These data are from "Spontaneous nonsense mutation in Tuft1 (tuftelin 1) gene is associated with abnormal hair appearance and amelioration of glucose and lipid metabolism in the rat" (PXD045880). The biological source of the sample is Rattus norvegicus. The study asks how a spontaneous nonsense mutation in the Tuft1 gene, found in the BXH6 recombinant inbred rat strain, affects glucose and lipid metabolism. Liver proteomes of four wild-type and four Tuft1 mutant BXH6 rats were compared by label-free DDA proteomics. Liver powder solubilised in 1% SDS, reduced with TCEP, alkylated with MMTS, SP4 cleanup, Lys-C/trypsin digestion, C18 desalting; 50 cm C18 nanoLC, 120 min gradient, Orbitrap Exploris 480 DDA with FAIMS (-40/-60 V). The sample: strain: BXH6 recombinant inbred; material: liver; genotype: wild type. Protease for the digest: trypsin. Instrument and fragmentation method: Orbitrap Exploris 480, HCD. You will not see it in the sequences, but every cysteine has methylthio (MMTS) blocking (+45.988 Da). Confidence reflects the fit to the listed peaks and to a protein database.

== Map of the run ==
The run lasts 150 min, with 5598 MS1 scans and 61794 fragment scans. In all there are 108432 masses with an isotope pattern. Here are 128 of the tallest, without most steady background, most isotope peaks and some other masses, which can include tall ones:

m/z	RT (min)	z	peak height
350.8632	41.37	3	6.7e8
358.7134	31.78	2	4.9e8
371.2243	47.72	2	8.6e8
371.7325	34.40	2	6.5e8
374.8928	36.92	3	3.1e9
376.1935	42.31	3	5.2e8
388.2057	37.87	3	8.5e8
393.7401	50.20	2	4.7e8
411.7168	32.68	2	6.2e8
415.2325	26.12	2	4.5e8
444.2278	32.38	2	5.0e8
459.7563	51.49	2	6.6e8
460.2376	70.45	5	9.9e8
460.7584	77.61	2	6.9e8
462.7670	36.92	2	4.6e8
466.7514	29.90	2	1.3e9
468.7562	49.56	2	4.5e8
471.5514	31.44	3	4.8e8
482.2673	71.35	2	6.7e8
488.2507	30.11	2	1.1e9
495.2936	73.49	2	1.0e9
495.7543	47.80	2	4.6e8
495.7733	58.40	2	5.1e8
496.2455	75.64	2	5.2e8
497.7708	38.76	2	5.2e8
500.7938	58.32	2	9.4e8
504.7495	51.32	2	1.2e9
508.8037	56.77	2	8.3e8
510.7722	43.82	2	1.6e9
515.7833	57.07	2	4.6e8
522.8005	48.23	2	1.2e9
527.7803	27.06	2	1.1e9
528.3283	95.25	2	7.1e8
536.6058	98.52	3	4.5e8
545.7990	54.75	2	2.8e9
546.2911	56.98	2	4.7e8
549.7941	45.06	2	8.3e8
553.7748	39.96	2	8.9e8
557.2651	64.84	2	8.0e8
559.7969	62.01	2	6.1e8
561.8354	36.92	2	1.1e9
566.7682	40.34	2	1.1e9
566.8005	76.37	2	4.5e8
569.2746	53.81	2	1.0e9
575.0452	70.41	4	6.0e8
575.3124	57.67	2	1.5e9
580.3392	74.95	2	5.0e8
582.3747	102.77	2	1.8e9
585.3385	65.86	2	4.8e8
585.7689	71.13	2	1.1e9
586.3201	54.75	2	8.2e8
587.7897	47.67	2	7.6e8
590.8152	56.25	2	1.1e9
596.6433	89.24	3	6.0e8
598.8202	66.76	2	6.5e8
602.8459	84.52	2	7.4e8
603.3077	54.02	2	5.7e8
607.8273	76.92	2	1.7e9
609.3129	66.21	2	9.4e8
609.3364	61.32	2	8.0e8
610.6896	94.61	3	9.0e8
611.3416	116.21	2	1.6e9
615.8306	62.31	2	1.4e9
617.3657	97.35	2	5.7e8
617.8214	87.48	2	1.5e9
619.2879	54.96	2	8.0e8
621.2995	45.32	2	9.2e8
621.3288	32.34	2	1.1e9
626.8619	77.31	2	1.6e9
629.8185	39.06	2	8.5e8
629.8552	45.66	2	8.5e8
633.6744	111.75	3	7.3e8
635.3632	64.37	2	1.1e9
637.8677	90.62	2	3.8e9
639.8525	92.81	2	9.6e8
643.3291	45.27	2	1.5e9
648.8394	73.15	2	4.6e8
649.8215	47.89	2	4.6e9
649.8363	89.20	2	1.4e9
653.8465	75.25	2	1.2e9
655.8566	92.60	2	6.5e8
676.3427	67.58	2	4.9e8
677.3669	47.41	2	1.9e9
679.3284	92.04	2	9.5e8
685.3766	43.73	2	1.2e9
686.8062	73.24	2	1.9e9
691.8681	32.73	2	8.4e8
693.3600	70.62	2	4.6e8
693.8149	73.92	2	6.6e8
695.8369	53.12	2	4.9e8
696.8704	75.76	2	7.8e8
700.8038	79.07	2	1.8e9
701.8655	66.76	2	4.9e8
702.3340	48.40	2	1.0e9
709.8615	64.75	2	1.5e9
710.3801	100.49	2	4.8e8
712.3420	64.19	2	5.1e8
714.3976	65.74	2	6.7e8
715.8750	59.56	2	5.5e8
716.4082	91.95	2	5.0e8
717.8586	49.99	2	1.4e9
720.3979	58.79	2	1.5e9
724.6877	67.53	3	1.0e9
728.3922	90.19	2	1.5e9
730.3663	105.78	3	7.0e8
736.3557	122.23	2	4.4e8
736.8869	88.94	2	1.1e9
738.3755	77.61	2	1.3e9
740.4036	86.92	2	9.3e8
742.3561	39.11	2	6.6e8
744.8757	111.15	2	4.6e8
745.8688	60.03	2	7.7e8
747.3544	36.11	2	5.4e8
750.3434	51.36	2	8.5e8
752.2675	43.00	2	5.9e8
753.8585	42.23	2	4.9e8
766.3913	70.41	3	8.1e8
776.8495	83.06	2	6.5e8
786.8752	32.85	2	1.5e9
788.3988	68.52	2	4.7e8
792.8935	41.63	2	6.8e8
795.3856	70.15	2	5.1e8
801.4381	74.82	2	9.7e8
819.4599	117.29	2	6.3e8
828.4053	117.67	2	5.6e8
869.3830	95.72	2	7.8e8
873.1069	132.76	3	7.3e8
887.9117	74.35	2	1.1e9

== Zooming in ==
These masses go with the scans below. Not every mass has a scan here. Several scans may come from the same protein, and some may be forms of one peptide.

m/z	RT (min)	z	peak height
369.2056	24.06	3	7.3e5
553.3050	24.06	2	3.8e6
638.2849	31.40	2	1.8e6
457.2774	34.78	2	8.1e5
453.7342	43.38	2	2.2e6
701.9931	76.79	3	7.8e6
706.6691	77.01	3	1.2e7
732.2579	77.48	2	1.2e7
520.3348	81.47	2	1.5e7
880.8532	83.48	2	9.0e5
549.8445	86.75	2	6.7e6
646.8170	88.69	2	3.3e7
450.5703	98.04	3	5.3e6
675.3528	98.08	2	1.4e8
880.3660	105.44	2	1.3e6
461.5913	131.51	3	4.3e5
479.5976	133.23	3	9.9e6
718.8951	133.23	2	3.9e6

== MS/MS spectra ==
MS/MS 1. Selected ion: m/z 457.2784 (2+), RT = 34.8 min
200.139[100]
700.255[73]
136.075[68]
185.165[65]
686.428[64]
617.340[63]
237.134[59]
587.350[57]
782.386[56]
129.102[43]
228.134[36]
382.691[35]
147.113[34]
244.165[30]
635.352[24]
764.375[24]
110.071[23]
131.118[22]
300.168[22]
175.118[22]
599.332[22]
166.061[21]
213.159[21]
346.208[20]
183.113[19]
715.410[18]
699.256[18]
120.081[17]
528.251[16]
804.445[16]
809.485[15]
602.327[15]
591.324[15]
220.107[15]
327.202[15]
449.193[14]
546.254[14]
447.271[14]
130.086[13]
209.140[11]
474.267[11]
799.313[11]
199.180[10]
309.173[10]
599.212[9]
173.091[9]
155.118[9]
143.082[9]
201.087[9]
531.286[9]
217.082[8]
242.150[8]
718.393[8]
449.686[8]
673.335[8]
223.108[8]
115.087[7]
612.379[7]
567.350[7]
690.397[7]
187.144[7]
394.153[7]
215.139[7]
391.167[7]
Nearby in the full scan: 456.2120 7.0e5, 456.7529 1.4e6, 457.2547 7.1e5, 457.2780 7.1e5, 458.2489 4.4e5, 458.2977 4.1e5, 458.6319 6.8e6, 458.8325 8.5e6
Putative IDs: {"NLVLQAQK": "confident, 98%"}
Source protein: Tumor necrosis factor alpha-induced protein 8-like protein 1 (Tnfaip8l1, A0A8I5ZY03)
Fragment annotation: y1 at 147.113 | y3 at 346.208 | y4 at 474.267 | y5 at 587.350 | b2 at 228.134 | b3 at 327.202 | y1-H2O at 129.102 | y1-NH3 at 130.086 | a2 at 200.139

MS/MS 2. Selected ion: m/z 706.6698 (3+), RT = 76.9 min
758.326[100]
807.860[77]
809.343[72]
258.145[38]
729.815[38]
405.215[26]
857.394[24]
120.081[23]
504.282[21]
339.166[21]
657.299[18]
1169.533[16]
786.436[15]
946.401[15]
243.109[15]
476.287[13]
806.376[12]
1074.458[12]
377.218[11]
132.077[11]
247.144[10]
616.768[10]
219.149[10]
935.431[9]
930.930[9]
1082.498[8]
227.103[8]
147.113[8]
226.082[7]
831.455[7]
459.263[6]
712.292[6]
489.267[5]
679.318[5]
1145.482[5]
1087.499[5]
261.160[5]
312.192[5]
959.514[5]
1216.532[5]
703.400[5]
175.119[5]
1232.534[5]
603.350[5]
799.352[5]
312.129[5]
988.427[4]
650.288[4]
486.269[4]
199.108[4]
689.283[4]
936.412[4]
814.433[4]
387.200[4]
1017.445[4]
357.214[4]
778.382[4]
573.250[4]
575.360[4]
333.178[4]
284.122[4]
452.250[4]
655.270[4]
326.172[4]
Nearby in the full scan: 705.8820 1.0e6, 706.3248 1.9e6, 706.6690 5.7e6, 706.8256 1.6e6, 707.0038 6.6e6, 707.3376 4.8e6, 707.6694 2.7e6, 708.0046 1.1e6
Putative IDs: {"SGLFVVGPESAGAHPGPACYR": "confident, 99%"}
Source protein: 5-oxoprolinase (Oplah, P97608)
Fragment annotation: y1 at 175.119 | y5 at 655.270 | y6 at 712.292 | y7 at 809.343 | y8 at 946.401 | y9 at 1017.445 | y10 at 1074.458 | y11++ at 573.250 | y12 at 1232.534 | y12++ at 616.768 | y14++ at 729.815 | y15++ at 758.326 | y16++ at 807.860 | y17++ at 857.394 | y18++ at 930.930 | b3 at 258.145 | b4 at 405.215 | b5 at 504.282 | b6 at 603.350 | y16-NH3++ at 799.352 | b4-H2O at 387.200 | b5-H2O at 486.269 | a4 at 377.218 | a5 at 476.287 | int. PE-CO at 199.108 | int. FV-CO at 219.149 | int. PE at 227.103 | int. FV at 247.144 | int. LF at 261.160 | int. GPE at 284.122 | imm(F) at 120.081
Looks chimeric with: NQSFCPTVNLDK (2+, m/z 706.32): y1 at 147.113 | b2 at 243.109 | y4 at 489.267 | y7 at 786.436 | y8 at 935.431 | y9 at 1082.498 | y10 at 1169.533

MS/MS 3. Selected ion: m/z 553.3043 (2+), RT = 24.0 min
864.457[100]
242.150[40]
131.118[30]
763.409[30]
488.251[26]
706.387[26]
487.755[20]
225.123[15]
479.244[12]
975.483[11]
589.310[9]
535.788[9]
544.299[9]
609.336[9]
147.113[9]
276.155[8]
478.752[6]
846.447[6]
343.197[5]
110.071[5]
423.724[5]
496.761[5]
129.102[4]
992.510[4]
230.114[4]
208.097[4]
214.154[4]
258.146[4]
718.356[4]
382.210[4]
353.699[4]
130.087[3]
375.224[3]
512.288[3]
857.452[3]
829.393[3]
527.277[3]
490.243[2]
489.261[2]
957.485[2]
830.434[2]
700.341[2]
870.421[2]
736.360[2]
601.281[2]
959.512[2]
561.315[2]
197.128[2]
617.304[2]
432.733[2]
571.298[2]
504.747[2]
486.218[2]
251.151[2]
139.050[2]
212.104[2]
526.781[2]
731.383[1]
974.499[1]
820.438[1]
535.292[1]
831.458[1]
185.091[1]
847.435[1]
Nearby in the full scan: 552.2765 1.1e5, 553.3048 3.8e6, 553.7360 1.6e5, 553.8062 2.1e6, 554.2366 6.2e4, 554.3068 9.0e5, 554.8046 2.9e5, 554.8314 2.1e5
Putative IDs: {"IQTGPPHVEK": "confident, 99%"}
Source protein: 5-oxoprolinase (Oplah, P97608)
Fragment annotation: y1 at 147.113 | y2 at 276.155 | y3 at 375.224 | y4 at 512.288 | y5 at 609.336 | y6 at 706.387 | y6++ at 353.699 | y7 at 763.409 | y7++ at 382.210 | y8 at 864.457 | y8++ at 432.733 | y9 at 992.510 | y9++ at 496.761 | b2 at 242.150 | b3 at 343.197 | b7 at 731.383 | y1-H2O at 129.102 | y1-NH3 at 130.087 | y2-H2O at 258.146 | y8-H2O at 846.447 | y8-NH3 at 847.435 | y8-H2O++ at 423.724 | y9-H2O at 974.499 | y9-NH3 at 975.483 | y9-H2O++ at 487.755 | y9-NH3++ at 488.251 | b2-NH3 at 225.123 | a2 at 214.154 | precursor-H2O++ at 544.299 | int. QT-H2O at 212.104 | int. QT at 230.114 | imm(H) at 110.071

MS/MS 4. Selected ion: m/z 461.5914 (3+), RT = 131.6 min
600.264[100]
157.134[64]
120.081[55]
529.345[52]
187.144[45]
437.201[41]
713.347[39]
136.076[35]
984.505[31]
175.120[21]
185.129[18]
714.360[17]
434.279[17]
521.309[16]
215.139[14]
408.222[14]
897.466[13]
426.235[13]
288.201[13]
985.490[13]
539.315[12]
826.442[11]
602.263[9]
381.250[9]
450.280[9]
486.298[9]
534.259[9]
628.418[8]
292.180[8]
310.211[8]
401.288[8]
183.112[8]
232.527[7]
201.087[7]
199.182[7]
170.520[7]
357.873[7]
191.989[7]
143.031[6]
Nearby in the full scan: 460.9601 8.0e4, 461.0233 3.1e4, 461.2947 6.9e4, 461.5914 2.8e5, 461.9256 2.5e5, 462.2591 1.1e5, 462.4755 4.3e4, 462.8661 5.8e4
Putative IDs: {"AITLSALIYCLR": "confident, 99%"}
Source protein: 5-oxoprolinase (Oplah, P97608)
Fragment annotation: y1 at 175.120 | y2 at 288.201 | y3 at 437.201 | y4 at 600.264 | y5 at 713.347 | y6 at 826.442 | y7 at 897.466 | y8 at 984.505 | b2 at 185.129 | b5 at 486.298 | b4-H2O at 381.250 | b6-H2O at 539.315 | a2 at 157.134 | int. IT-CO at 187.144 | int. IT at 215.139 | imm(Y) at 136.076

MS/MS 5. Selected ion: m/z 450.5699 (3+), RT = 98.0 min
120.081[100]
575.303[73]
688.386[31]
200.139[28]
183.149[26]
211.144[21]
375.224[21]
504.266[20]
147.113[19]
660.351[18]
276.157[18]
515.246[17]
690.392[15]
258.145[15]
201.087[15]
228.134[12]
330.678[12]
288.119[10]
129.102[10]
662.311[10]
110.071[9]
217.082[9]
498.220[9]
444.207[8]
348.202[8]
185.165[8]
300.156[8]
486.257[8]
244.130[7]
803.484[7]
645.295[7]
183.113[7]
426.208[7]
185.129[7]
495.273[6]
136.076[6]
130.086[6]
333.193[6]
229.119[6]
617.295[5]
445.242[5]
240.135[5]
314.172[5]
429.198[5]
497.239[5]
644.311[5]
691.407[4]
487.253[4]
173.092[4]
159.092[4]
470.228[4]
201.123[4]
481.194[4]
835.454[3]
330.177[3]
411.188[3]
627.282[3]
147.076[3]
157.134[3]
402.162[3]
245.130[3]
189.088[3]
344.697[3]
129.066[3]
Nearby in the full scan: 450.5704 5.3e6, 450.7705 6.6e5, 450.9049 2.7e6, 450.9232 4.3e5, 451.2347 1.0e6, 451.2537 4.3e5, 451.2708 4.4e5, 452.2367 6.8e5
Putative IDs: {"NLTDAFLAEVEK": "confident, 99%"}
Source protein: Cytochrome P450 2D1 (Cyp2d1, P10633) (or a close relative)
Fragment annotation: y1 at 147.113 | y2 at 276.157 | y3 at 375.224 | y4 at 504.266 | y5 at 575.303 | y6 at 688.386 | y6++ at 344.697 | y7 at 835.454 | b2 at 228.134 | b4 at 444.207 | b5 at 515.246 | b6 at 662.311 | y1-H2O at 129.102 | y1-NH3 at 130.086 | y2-H2O at 258.145 | y4-H2O at 486.257 | b5-H2O at 497.239 | b5-NH3 at 498.220 | a2 at 200.139 | a5 at 487.253 | int. LA-CO at 157.134 | int. AE-CO at 173.092 | int. LA at 185.129 | int. TD-CO at 189.088 | int. AE at 201.087 | int. EV-CO at 201.123 | int. TD at 217.082 | int. EV at 229.119 | int. TDA at 288.119 | int. AEV at 300.156 | int. LAE at 314.172 | int. AEVE at 429.198 | imm(F) at 120.081

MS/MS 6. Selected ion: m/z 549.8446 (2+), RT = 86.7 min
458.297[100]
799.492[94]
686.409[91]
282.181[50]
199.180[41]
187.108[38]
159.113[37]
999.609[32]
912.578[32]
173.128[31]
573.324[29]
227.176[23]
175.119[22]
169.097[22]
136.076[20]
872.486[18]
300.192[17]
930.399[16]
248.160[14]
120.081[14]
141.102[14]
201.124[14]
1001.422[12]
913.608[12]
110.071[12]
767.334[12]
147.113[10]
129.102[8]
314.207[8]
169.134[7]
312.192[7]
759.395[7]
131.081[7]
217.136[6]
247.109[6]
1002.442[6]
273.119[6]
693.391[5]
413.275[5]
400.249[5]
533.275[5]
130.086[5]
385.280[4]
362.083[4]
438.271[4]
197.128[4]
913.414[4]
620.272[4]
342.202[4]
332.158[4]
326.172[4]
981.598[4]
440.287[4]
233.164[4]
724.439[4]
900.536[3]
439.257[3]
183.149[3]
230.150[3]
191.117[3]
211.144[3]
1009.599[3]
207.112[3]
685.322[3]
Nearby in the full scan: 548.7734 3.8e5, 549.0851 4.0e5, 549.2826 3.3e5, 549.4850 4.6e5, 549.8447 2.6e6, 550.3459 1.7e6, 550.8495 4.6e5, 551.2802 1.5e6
Putative IDs: {"VSIILDPLTK": "confident, 99%"}
Source protein: NADH-ubiquinone oxidoreductase chain 4 (Mt-nd4, P05508)
Fragment annotation: y1 at 147.113 | y2 at 248.160 | y4 at 458.297 | y5 at 573.324 | y6 at 686.409 | y7 at 799.492 | y7++ at 400.249 | y8 at 912.578 | y9 at 999.609 | b2 at 187.108 | b3 at 300.192 | b4 at 413.275 | y1-H2O at 129.102 | y1-NH3 at 130.086 | y2-H2O at 230.150 | y4-H2O at 440.287 | y9-H2O at 981.598 | b2-H2O at 169.097 | b3-H2O at 282.181 | a2 at 159.113 | a4 at 385.280 | int. SI-CO at 173.128 | int. PL-CO at 183.149 | int. II-CO at 199.180 | int. SI at 201.124 | int. PL at 211.144 | int. II at 227.176 | int. PLT at 312.192 | int. SII at 314.207 | int. LDP at 326.172 | int. ILD at 342.202 | int. ILDP at 439.257

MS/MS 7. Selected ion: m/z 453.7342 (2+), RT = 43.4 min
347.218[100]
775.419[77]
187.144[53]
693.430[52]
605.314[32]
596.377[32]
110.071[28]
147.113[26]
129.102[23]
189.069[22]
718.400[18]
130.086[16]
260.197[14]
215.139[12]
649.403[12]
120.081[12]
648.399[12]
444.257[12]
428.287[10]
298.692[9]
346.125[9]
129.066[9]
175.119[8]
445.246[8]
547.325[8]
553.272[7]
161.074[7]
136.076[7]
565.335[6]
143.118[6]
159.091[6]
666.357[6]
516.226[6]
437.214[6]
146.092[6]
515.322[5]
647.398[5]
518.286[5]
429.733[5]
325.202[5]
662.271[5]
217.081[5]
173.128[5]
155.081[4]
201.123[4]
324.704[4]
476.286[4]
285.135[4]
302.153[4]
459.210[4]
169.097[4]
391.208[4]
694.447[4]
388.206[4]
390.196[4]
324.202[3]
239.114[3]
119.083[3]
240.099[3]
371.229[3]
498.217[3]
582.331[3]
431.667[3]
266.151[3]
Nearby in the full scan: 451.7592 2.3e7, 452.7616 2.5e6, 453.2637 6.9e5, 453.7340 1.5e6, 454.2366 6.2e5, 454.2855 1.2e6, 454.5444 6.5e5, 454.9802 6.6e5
Putative IDs: {"MGLSEEIK": "confident, 99%"}
Source protein: acetyl-CoA carboxylase (Acacb, A0A0G2K1F2)
Fragment annotation: y1 at 147.113 | y2 at 260.197 | y4 at 518.286 | y5 at 605.314 | y6 at 718.400 | y7 at 775.419 | b2 at 189.069 | b3 at 302.153 | y1-H2O at 129.102 | y1-NH3 at 130.086 | y3-H2O at 371.229 | a2 at 161.074 | int. SEE at 346.125 | int. LSEE at 459.210

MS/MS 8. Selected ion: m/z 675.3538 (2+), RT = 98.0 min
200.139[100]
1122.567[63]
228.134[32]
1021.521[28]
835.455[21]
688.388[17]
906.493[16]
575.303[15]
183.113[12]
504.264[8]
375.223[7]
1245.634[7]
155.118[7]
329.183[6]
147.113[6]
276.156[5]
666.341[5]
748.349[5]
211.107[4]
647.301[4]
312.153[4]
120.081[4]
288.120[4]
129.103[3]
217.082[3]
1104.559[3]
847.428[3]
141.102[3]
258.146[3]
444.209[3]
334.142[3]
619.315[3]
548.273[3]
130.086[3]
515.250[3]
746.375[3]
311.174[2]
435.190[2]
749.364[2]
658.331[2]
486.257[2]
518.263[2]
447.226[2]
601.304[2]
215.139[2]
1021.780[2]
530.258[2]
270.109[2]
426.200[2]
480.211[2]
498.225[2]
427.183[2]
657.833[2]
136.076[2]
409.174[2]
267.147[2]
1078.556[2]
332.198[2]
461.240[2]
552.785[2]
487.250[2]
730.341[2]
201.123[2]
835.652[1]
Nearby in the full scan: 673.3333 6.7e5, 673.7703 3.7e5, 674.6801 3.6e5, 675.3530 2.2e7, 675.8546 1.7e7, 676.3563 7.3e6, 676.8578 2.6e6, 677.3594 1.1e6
The same neutral mass as scan 5, at another charge and at about the same time. Shared peaks include that scan's b5, y1, y2, y3, y4, y5, y6 and y7.
Putative IDs: {"NLTDAFLAEVEK": "confident, 99%"}
Source protein: Cytochrome P450 2D1 (Cyp2d1, P10633) (or a close relative)
Fragment annotation: y1 at 147.113 | y2 at 276.156 | y3 at 375.223 | y4 at 504.264 | y5 at 575.303 | y6 at 688.388 | y7 at 835.455 | y8 at 906.493 | y9 at 1021.521 | y10 at 1122.567 | b2 at 228.134 | b3 at 329.183 | b4 at 444.209 | b5 at 515.250 | y1-H2O at 129.103 | y1-NH3 at 130.086 | y2-H2O at 258.146 | y4-H2O at 486.257 | y10-H2O at 1104.559 | y10-H2O++ at 552.785 | b2-NH3 at 211.107 | b3-H2O at 311.174 | b3-NH3 at 312.153 | b4-H2O at 426.200 | b4-NH3 at 427.183 | a2 at 200.139 | a5 at 487.250 | precursor-H2O++ at 666.341 | int. LT at 215.139 | int. TD at 217.082 | int. TDA-H2O at 270.109 | int. TDA at 288.120 | int. AFL at 332.198 | int. DAF at 334.142 | int. TDAF at 435.190 | int. DAFL at 447.226 | int. FLAE at 461.240 | imm(F) at 120.081

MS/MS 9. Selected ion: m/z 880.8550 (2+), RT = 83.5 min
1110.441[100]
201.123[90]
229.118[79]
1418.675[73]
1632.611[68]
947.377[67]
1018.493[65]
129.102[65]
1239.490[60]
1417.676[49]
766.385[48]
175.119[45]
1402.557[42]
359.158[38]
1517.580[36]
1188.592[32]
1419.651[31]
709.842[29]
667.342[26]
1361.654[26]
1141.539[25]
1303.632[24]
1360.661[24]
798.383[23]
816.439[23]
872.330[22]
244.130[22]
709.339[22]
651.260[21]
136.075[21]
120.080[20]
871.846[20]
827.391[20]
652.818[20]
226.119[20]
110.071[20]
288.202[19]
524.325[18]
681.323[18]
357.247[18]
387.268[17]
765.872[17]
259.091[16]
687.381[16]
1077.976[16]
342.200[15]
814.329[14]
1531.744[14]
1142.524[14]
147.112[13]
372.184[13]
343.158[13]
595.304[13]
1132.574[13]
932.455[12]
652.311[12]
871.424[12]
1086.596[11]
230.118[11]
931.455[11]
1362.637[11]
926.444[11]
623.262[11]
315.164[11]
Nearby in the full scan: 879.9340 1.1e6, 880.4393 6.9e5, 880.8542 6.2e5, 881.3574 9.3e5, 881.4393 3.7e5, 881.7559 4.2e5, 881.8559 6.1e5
Putative IDs: {"KDDYEYCMSEYLR": "confident, 99%"}
Source protein: Geranylgeranyl transferase type-2 subunit beta (Rabggtb, Q08603)
Fragment annotation: y1 at 175.119 | y2 at 288.202 | y5 at 667.342 | y6 at 798.383 | y7 at 947.377 | y8 at 1110.441 | y9 at 1239.490 | y10 at 1402.557 | y11 at 1517.580 | y12 at 1632.611 | b2 at 244.130 | b3 at 359.158 | b5 at 651.260 | b6 at 814.329 | b2-H2O at 226.119 | precursor-H2O++ at 871.846 | precursor-NH3++ at 872.330 | imm(Y) at 136.075

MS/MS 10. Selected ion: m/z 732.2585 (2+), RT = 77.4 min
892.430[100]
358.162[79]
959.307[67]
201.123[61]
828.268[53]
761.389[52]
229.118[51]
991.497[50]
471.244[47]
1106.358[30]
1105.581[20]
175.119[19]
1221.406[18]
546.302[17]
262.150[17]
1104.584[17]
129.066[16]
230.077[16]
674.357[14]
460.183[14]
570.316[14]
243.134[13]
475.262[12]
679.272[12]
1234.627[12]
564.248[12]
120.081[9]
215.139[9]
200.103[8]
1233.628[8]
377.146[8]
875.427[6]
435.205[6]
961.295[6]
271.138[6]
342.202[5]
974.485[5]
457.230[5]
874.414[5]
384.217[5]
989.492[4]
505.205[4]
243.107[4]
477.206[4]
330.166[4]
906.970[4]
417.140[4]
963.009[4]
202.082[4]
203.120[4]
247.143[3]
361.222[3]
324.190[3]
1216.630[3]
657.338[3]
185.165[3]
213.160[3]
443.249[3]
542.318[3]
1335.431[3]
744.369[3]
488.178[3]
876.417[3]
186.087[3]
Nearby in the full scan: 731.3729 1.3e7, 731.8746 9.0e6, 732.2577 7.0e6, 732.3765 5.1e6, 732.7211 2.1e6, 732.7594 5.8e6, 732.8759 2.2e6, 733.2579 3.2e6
Putative IDs: {"GANDFMCDEMER": "confident, 99%"}
Source protein: T-complex protein 1 subunit alpha (Tcp1, P28480)
Fragment annotation: y1 at 175.119 | y3 at 435.205 | y4 at 564.248 | y5 at 679.272 | y6 at 828.268 | y7 at 959.307 | y9 at 1221.406 | b2 at 129.066 | b3 at 243.107 | b5 at 505.205 | b5-NH3 at 488.178 | a5 at 477.206 | int. NDF at 377.146 | imm(F) at 120.081
Looks chimeric with: DIELVMSQANVSR (2+, m/z 731.38): b2 at 229.118 | y2 at 262.150 | b3 at 358.162 | y3 at 361.222 | b4 at 471.244 | y4 at 475.262 | y5 at 546.302 | b5 at 570.316 | y6 at 674.357 | y7 at 761.389 | y8 at 892.430 | y9 at 991.497 | y10 at 1104.584 | y11 at 1233.628

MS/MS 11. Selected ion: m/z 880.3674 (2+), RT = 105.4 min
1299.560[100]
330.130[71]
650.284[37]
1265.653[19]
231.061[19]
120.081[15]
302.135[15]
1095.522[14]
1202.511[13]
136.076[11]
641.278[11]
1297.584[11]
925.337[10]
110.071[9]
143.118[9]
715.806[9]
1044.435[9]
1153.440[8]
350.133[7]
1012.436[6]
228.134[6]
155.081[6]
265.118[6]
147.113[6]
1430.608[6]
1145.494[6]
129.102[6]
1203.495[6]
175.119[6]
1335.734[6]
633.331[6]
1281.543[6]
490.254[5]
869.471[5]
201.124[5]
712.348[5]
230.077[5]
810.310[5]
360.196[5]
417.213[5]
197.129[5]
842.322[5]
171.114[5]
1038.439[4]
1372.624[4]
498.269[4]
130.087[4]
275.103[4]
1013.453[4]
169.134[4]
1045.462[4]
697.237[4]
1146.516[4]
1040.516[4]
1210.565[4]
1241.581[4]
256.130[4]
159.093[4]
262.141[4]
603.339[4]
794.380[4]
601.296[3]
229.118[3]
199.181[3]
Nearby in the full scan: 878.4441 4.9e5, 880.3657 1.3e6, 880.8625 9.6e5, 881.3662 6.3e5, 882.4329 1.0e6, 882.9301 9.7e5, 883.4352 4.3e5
Putative IDs: {"DDVMPGTYCEIDLDK": "confident, 99%"}
Source protein: Transmembrane 9 superfamily member (Tm9sf3, D3ZUD8)
Fragment annotation: y1 at 147.113 | y2 at 262.141 | y4 at 490.254 | y5 at 603.339 | y8 at 1044.435 | y9 at 1145.494 | y10 at 1202.511 | y11 at 1299.560 | y11++ at 650.284 | y12 at 1430.608 | y12++ at 715.806 | b2 at 231.061 | b3 at 330.130 | y1-H2O at 129.102 | y1-NH3 at 130.087 | y11-H2O at 1281.543 | y11-H2O++ at 641.278 | a3 at 302.135 | int. PG at 155.081 | int. ID-CO at 201.124 | int. ID at 229.118 | int. PGT at 256.130 | int. TY at 265.118 | int. PGTYCE at 697.237 | imm(Y) at 136.076

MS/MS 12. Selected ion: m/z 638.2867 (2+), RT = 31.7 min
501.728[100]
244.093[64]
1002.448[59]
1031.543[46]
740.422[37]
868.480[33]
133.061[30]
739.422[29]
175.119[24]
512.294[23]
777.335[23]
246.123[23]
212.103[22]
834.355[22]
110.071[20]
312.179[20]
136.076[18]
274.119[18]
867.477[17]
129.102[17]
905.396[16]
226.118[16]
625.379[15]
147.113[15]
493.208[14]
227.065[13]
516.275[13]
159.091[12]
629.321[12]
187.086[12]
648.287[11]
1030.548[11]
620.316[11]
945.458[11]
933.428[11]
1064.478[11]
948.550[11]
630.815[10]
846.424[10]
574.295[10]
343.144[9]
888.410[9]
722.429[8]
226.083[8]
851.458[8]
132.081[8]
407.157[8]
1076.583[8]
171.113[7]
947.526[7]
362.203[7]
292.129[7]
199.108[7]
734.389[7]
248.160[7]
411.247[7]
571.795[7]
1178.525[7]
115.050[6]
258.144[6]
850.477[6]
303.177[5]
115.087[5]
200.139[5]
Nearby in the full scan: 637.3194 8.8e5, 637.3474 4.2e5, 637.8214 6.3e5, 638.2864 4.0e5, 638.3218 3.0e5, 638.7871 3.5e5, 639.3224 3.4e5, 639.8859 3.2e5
Putative IDs: {"SWPQESEEQR": "confident, 99%"}
Source protein: DDRGK domain-containing protein 1 (Ddrgk1, D3ZAS9)
Fragment annotation: y1 at 175.119 | y2 at 303.177 | y6 at 777.335 | y7 at 905.396 | y8 at 1002.448 | y8++ at 501.728 | b2 at 274.119 | a2 at 246.123 | imm(W) at 159.091
Looks chimeric with: DQYQNITVHR (2+, m/z 637.32): b2 at 244.093 | y2 at 312.179 | b3 at 407.157 | y3 at 411.247 | y4 at 512.294 | y5 at 625.379 | y6 at 739.422 | y7 at 867.477 | y8 at 1030.548

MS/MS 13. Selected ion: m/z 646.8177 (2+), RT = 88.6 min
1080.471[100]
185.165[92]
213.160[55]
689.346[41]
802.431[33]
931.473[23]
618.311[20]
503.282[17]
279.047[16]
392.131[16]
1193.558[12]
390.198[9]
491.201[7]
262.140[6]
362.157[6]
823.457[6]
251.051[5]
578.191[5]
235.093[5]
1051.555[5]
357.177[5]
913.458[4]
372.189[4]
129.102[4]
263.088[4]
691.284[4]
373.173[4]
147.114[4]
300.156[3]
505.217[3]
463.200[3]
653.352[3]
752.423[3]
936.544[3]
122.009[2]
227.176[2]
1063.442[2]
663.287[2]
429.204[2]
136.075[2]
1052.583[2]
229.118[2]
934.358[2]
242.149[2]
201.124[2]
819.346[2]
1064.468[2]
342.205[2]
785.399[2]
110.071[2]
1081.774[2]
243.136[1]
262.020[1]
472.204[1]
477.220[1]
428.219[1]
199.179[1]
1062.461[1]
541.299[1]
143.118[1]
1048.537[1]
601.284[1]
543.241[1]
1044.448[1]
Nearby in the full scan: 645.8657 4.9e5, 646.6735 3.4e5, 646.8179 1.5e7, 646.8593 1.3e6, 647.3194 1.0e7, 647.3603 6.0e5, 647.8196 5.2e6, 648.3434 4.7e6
Putative IDs: {"VLCELADLQDK": "confident, 99%"}
Source protein: T-complex protein 1 subunit alpha (Tcp1, P28480)
Fragment annotation: y1 at 147.114 | y2 at 262.140 | y3 at 390.198 | y4 at 503.282 | y5 at 618.311 | y6 at 689.346 | y7 at 802.431 | y8 at 931.473 | y9 at 1080.471 | y10 at 1193.558 | b2 at 213.160 | b3 at 362.157 | b4 at 491.201 | y1-H2O at 129.102 | y3-H2O at 372.189 | y3-NH3 at 373.173 | y5-NH3 at 601.284 | y7-NH3 at 785.399 | y8-H2O at 913.458 | y9-H2O at 1062.461 | y9-NH3 at 1063.442 | a2 at 185.165 | int. DL-CO at 201.124 | int. DL at 229.118 | int. LC-CO at 235.093 | int. LQ at 242.149 | int. EL at 243.136 | int. CE-CO at 251.051 | int. LC at 263.088 | int. CE at 279.047 | int. LAD at 300.156 | int. DLQ at 357.177 | int. LCE at 392.131 | int. DLQD at 472.204 | int. LCEL at 505.217

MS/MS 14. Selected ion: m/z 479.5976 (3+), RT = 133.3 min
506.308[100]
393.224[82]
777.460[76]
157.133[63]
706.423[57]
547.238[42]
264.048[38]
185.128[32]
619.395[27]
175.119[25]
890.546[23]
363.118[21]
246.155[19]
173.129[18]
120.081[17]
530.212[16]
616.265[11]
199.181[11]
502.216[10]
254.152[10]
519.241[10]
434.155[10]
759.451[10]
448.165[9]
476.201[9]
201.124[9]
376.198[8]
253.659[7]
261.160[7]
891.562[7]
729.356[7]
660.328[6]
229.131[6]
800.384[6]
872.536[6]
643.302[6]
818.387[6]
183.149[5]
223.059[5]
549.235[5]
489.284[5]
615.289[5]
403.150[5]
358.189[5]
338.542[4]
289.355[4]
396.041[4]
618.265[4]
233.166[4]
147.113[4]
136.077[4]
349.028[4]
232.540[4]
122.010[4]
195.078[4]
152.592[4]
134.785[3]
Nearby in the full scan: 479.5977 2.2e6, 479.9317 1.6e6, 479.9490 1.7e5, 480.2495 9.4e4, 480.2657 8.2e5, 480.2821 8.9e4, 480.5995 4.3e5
Putative IDs: {"ALCNVIASLIFAR": "confident, 99%"}
Source protein: Cytochrome P450 2D1 (Cyp2d1, P10633) (or a close relative)
Fragment annotation: y1 at 175.119 | y2 at 246.155 | y3 at 393.224 | y4 at 506.308 | y4++ at 253.659 | y5 at 619.395 | y6 at 706.423 | y7 at 777.460 | y8 at 890.546 | b2 at 185.128 | b4 at 448.165 | b5 at 547.238 | b6 at 660.328 | b8 at 818.387 | y2-NH3 at 229.131 | y3-NH3 at 376.198 | y4-NH3 at 489.284 | y7-H2O at 759.451 | y8-H2O at 872.536 | b5-NH3 at 530.212 | b8-H2O at 800.384 | a2 at 157.133 | a5 at 519.241 | int. SL-CO at 173.129 | int. SL at 201.124 | int. IF-CO at 233.166 | int. IF at 261.160 | int. CN at 264.048 | int. CNV at 363.118 | int. LCNV at 476.201 | imm(F) at 120.081

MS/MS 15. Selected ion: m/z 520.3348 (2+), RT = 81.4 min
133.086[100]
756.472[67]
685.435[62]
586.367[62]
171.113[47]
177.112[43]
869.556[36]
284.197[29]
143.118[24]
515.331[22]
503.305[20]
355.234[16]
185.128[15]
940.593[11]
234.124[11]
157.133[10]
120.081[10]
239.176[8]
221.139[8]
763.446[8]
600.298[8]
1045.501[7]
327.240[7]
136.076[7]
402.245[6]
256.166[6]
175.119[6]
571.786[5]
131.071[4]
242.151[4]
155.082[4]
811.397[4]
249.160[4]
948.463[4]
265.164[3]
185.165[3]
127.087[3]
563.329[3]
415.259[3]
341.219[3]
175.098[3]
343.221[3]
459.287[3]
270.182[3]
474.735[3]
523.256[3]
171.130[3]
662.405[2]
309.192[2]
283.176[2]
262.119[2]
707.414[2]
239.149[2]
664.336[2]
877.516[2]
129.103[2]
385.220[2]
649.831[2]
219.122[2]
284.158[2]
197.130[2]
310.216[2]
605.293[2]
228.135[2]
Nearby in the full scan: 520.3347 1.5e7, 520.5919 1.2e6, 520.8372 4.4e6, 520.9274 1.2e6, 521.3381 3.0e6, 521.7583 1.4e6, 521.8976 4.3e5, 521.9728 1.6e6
Putative IDs: {"VALAVALNLR": "confident, 99%"}
Source protein: Mevalonate kinase (Mvk, P17256)
Fragment annotation: y1 at 175.119 | y3 at 402.245 | y4 at 515.331 | y5 at 586.367 | y6 at 685.435 | y6++ at 343.221 | y7 at 756.472 | y8 at 869.556 | y9 at 940.593 | b2 at 171.113 | b3 at 284.197 | b4 at 355.234 | y3-NH3 at 385.220 | a2 at 143.118 | a4 at 327.240 | int. AL-CO at 157.133 | int. AL at 185.128 | int. LN at 228.135 | int. AVA at 242.151 | int. ALA at 256.166 | int. LNL at 341.219

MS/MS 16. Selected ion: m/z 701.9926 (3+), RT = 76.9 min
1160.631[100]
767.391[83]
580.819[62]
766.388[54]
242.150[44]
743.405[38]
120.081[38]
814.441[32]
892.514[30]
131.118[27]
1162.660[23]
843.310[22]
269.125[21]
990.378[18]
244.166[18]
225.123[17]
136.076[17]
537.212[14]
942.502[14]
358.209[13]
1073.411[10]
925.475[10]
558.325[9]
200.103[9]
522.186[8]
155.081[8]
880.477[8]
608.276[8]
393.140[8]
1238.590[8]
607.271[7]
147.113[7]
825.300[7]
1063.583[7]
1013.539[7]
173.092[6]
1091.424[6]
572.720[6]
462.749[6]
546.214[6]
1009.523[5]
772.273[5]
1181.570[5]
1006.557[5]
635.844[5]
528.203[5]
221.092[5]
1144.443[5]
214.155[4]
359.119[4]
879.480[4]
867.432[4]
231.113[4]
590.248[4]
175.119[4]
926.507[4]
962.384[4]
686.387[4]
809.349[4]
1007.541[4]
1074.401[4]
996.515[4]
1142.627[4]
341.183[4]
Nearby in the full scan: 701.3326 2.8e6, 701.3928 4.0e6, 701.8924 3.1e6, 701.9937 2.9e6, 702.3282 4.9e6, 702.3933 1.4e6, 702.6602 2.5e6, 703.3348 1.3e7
Putative IDs: {"EAGHLCDAFTAQAGQSINPK": "confident, 99%"}
Source protein: Cytochrome P450 2D1 (Cyp2d1, P10633)
Fragment annotation: y1 at 147.113 | y2 at 244.166 | y3 at 358.209 | y5 at 558.325 | y6 at 686.387 | y7 at 743.405 | y8 at 814.441 | y9 at 942.502 | y10 at 1013.539 | b7 at 772.273 | b8 at 843.310 | b9 at 990.378 | b10 at 1091.424 | b10++ at 546.214 | y3-NH3 at 341.183 | y9-NH3 at 925.475 | y9-H2O++ at 462.749 | y10-NH3 at 996.515 | b8-H2O at 825.300 | b10-H2O at 1073.411 | b10-H2O++ at 537.212 | b11-H2O at 1144.443 | a2 at 173.092 | a9 at 962.384 | imm(F) at 120.081
Looks chimeric with: IQPGNPSFTLSLK (2+, m/z 701.39): b2 at 242.150 | y8 at 892.514 | y9 at 1006.557 | y10 at 1063.583 | y11 at 1160.631

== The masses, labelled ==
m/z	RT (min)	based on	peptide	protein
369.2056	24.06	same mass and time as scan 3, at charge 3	IQTGPPHVEK	Oplah
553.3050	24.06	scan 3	IQTGPPHVEK	Oplah
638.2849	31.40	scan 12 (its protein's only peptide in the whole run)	SWPQESEEQR	Ddrgk1 (rests on one peptide)
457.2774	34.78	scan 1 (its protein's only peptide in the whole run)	NLVLQAQK	Tnfaip8l1 (rests on one peptide)
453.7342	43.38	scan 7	MGLSEEIK	Acacb
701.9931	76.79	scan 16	EAGHLCDAFTAQAGQSINPK	Cyp2d1
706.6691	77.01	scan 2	SGLFVVGPESAGAHPGPACYR	Oplah
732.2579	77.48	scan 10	GANDFMCDEMER	Tcp1
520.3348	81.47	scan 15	VALAVALNLR	Mvk
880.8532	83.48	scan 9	KDDYEYCMSEYLR	Rabggtb
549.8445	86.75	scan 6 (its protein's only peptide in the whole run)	VSIILDPLTK	Mt-nd4 (rests on one peptide)
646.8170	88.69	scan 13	VLCELADLQDK	Tcp1
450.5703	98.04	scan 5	NLTDAFLAEVEK	Cyp2d1 (or a close relative)
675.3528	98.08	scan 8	NLTDAFLAEVEK	Cyp2d1 (or a close relative)
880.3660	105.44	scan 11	DDVMPGTYCEIDLDK	Tm9sf3
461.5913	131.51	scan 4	AITLSALIYCLR	Oplah
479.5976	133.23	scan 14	ALCNVIASLIFAR	Cyp2d1 (or a close relative)
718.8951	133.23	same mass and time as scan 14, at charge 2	ALCNVIASLIFAR	Cyp2d1 (or a close relative)

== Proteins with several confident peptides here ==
- Scans 2, 3 and 4: 3 peptides of 5-oxoprolinase (Oplah, P97608). These scans cover residues 364-384, 652-661 and 1029-1040 of its 1288 residues.
- Scans 5, 8, 14 and 16: 3 peptides of Cytochrome P450 2D1 (Cyp2d1, P10633). These scans cover residues 159-178, 184-196 and 273-284 of its 504 residues. 2 of the peptides could also come from a close relative.
- Scans 10 and 13: 2 peptides of T-complex protein 1 subunit alpha (Tcp1, P28480). These scans cover residues 74-84 and 379-390 of its 556 residues.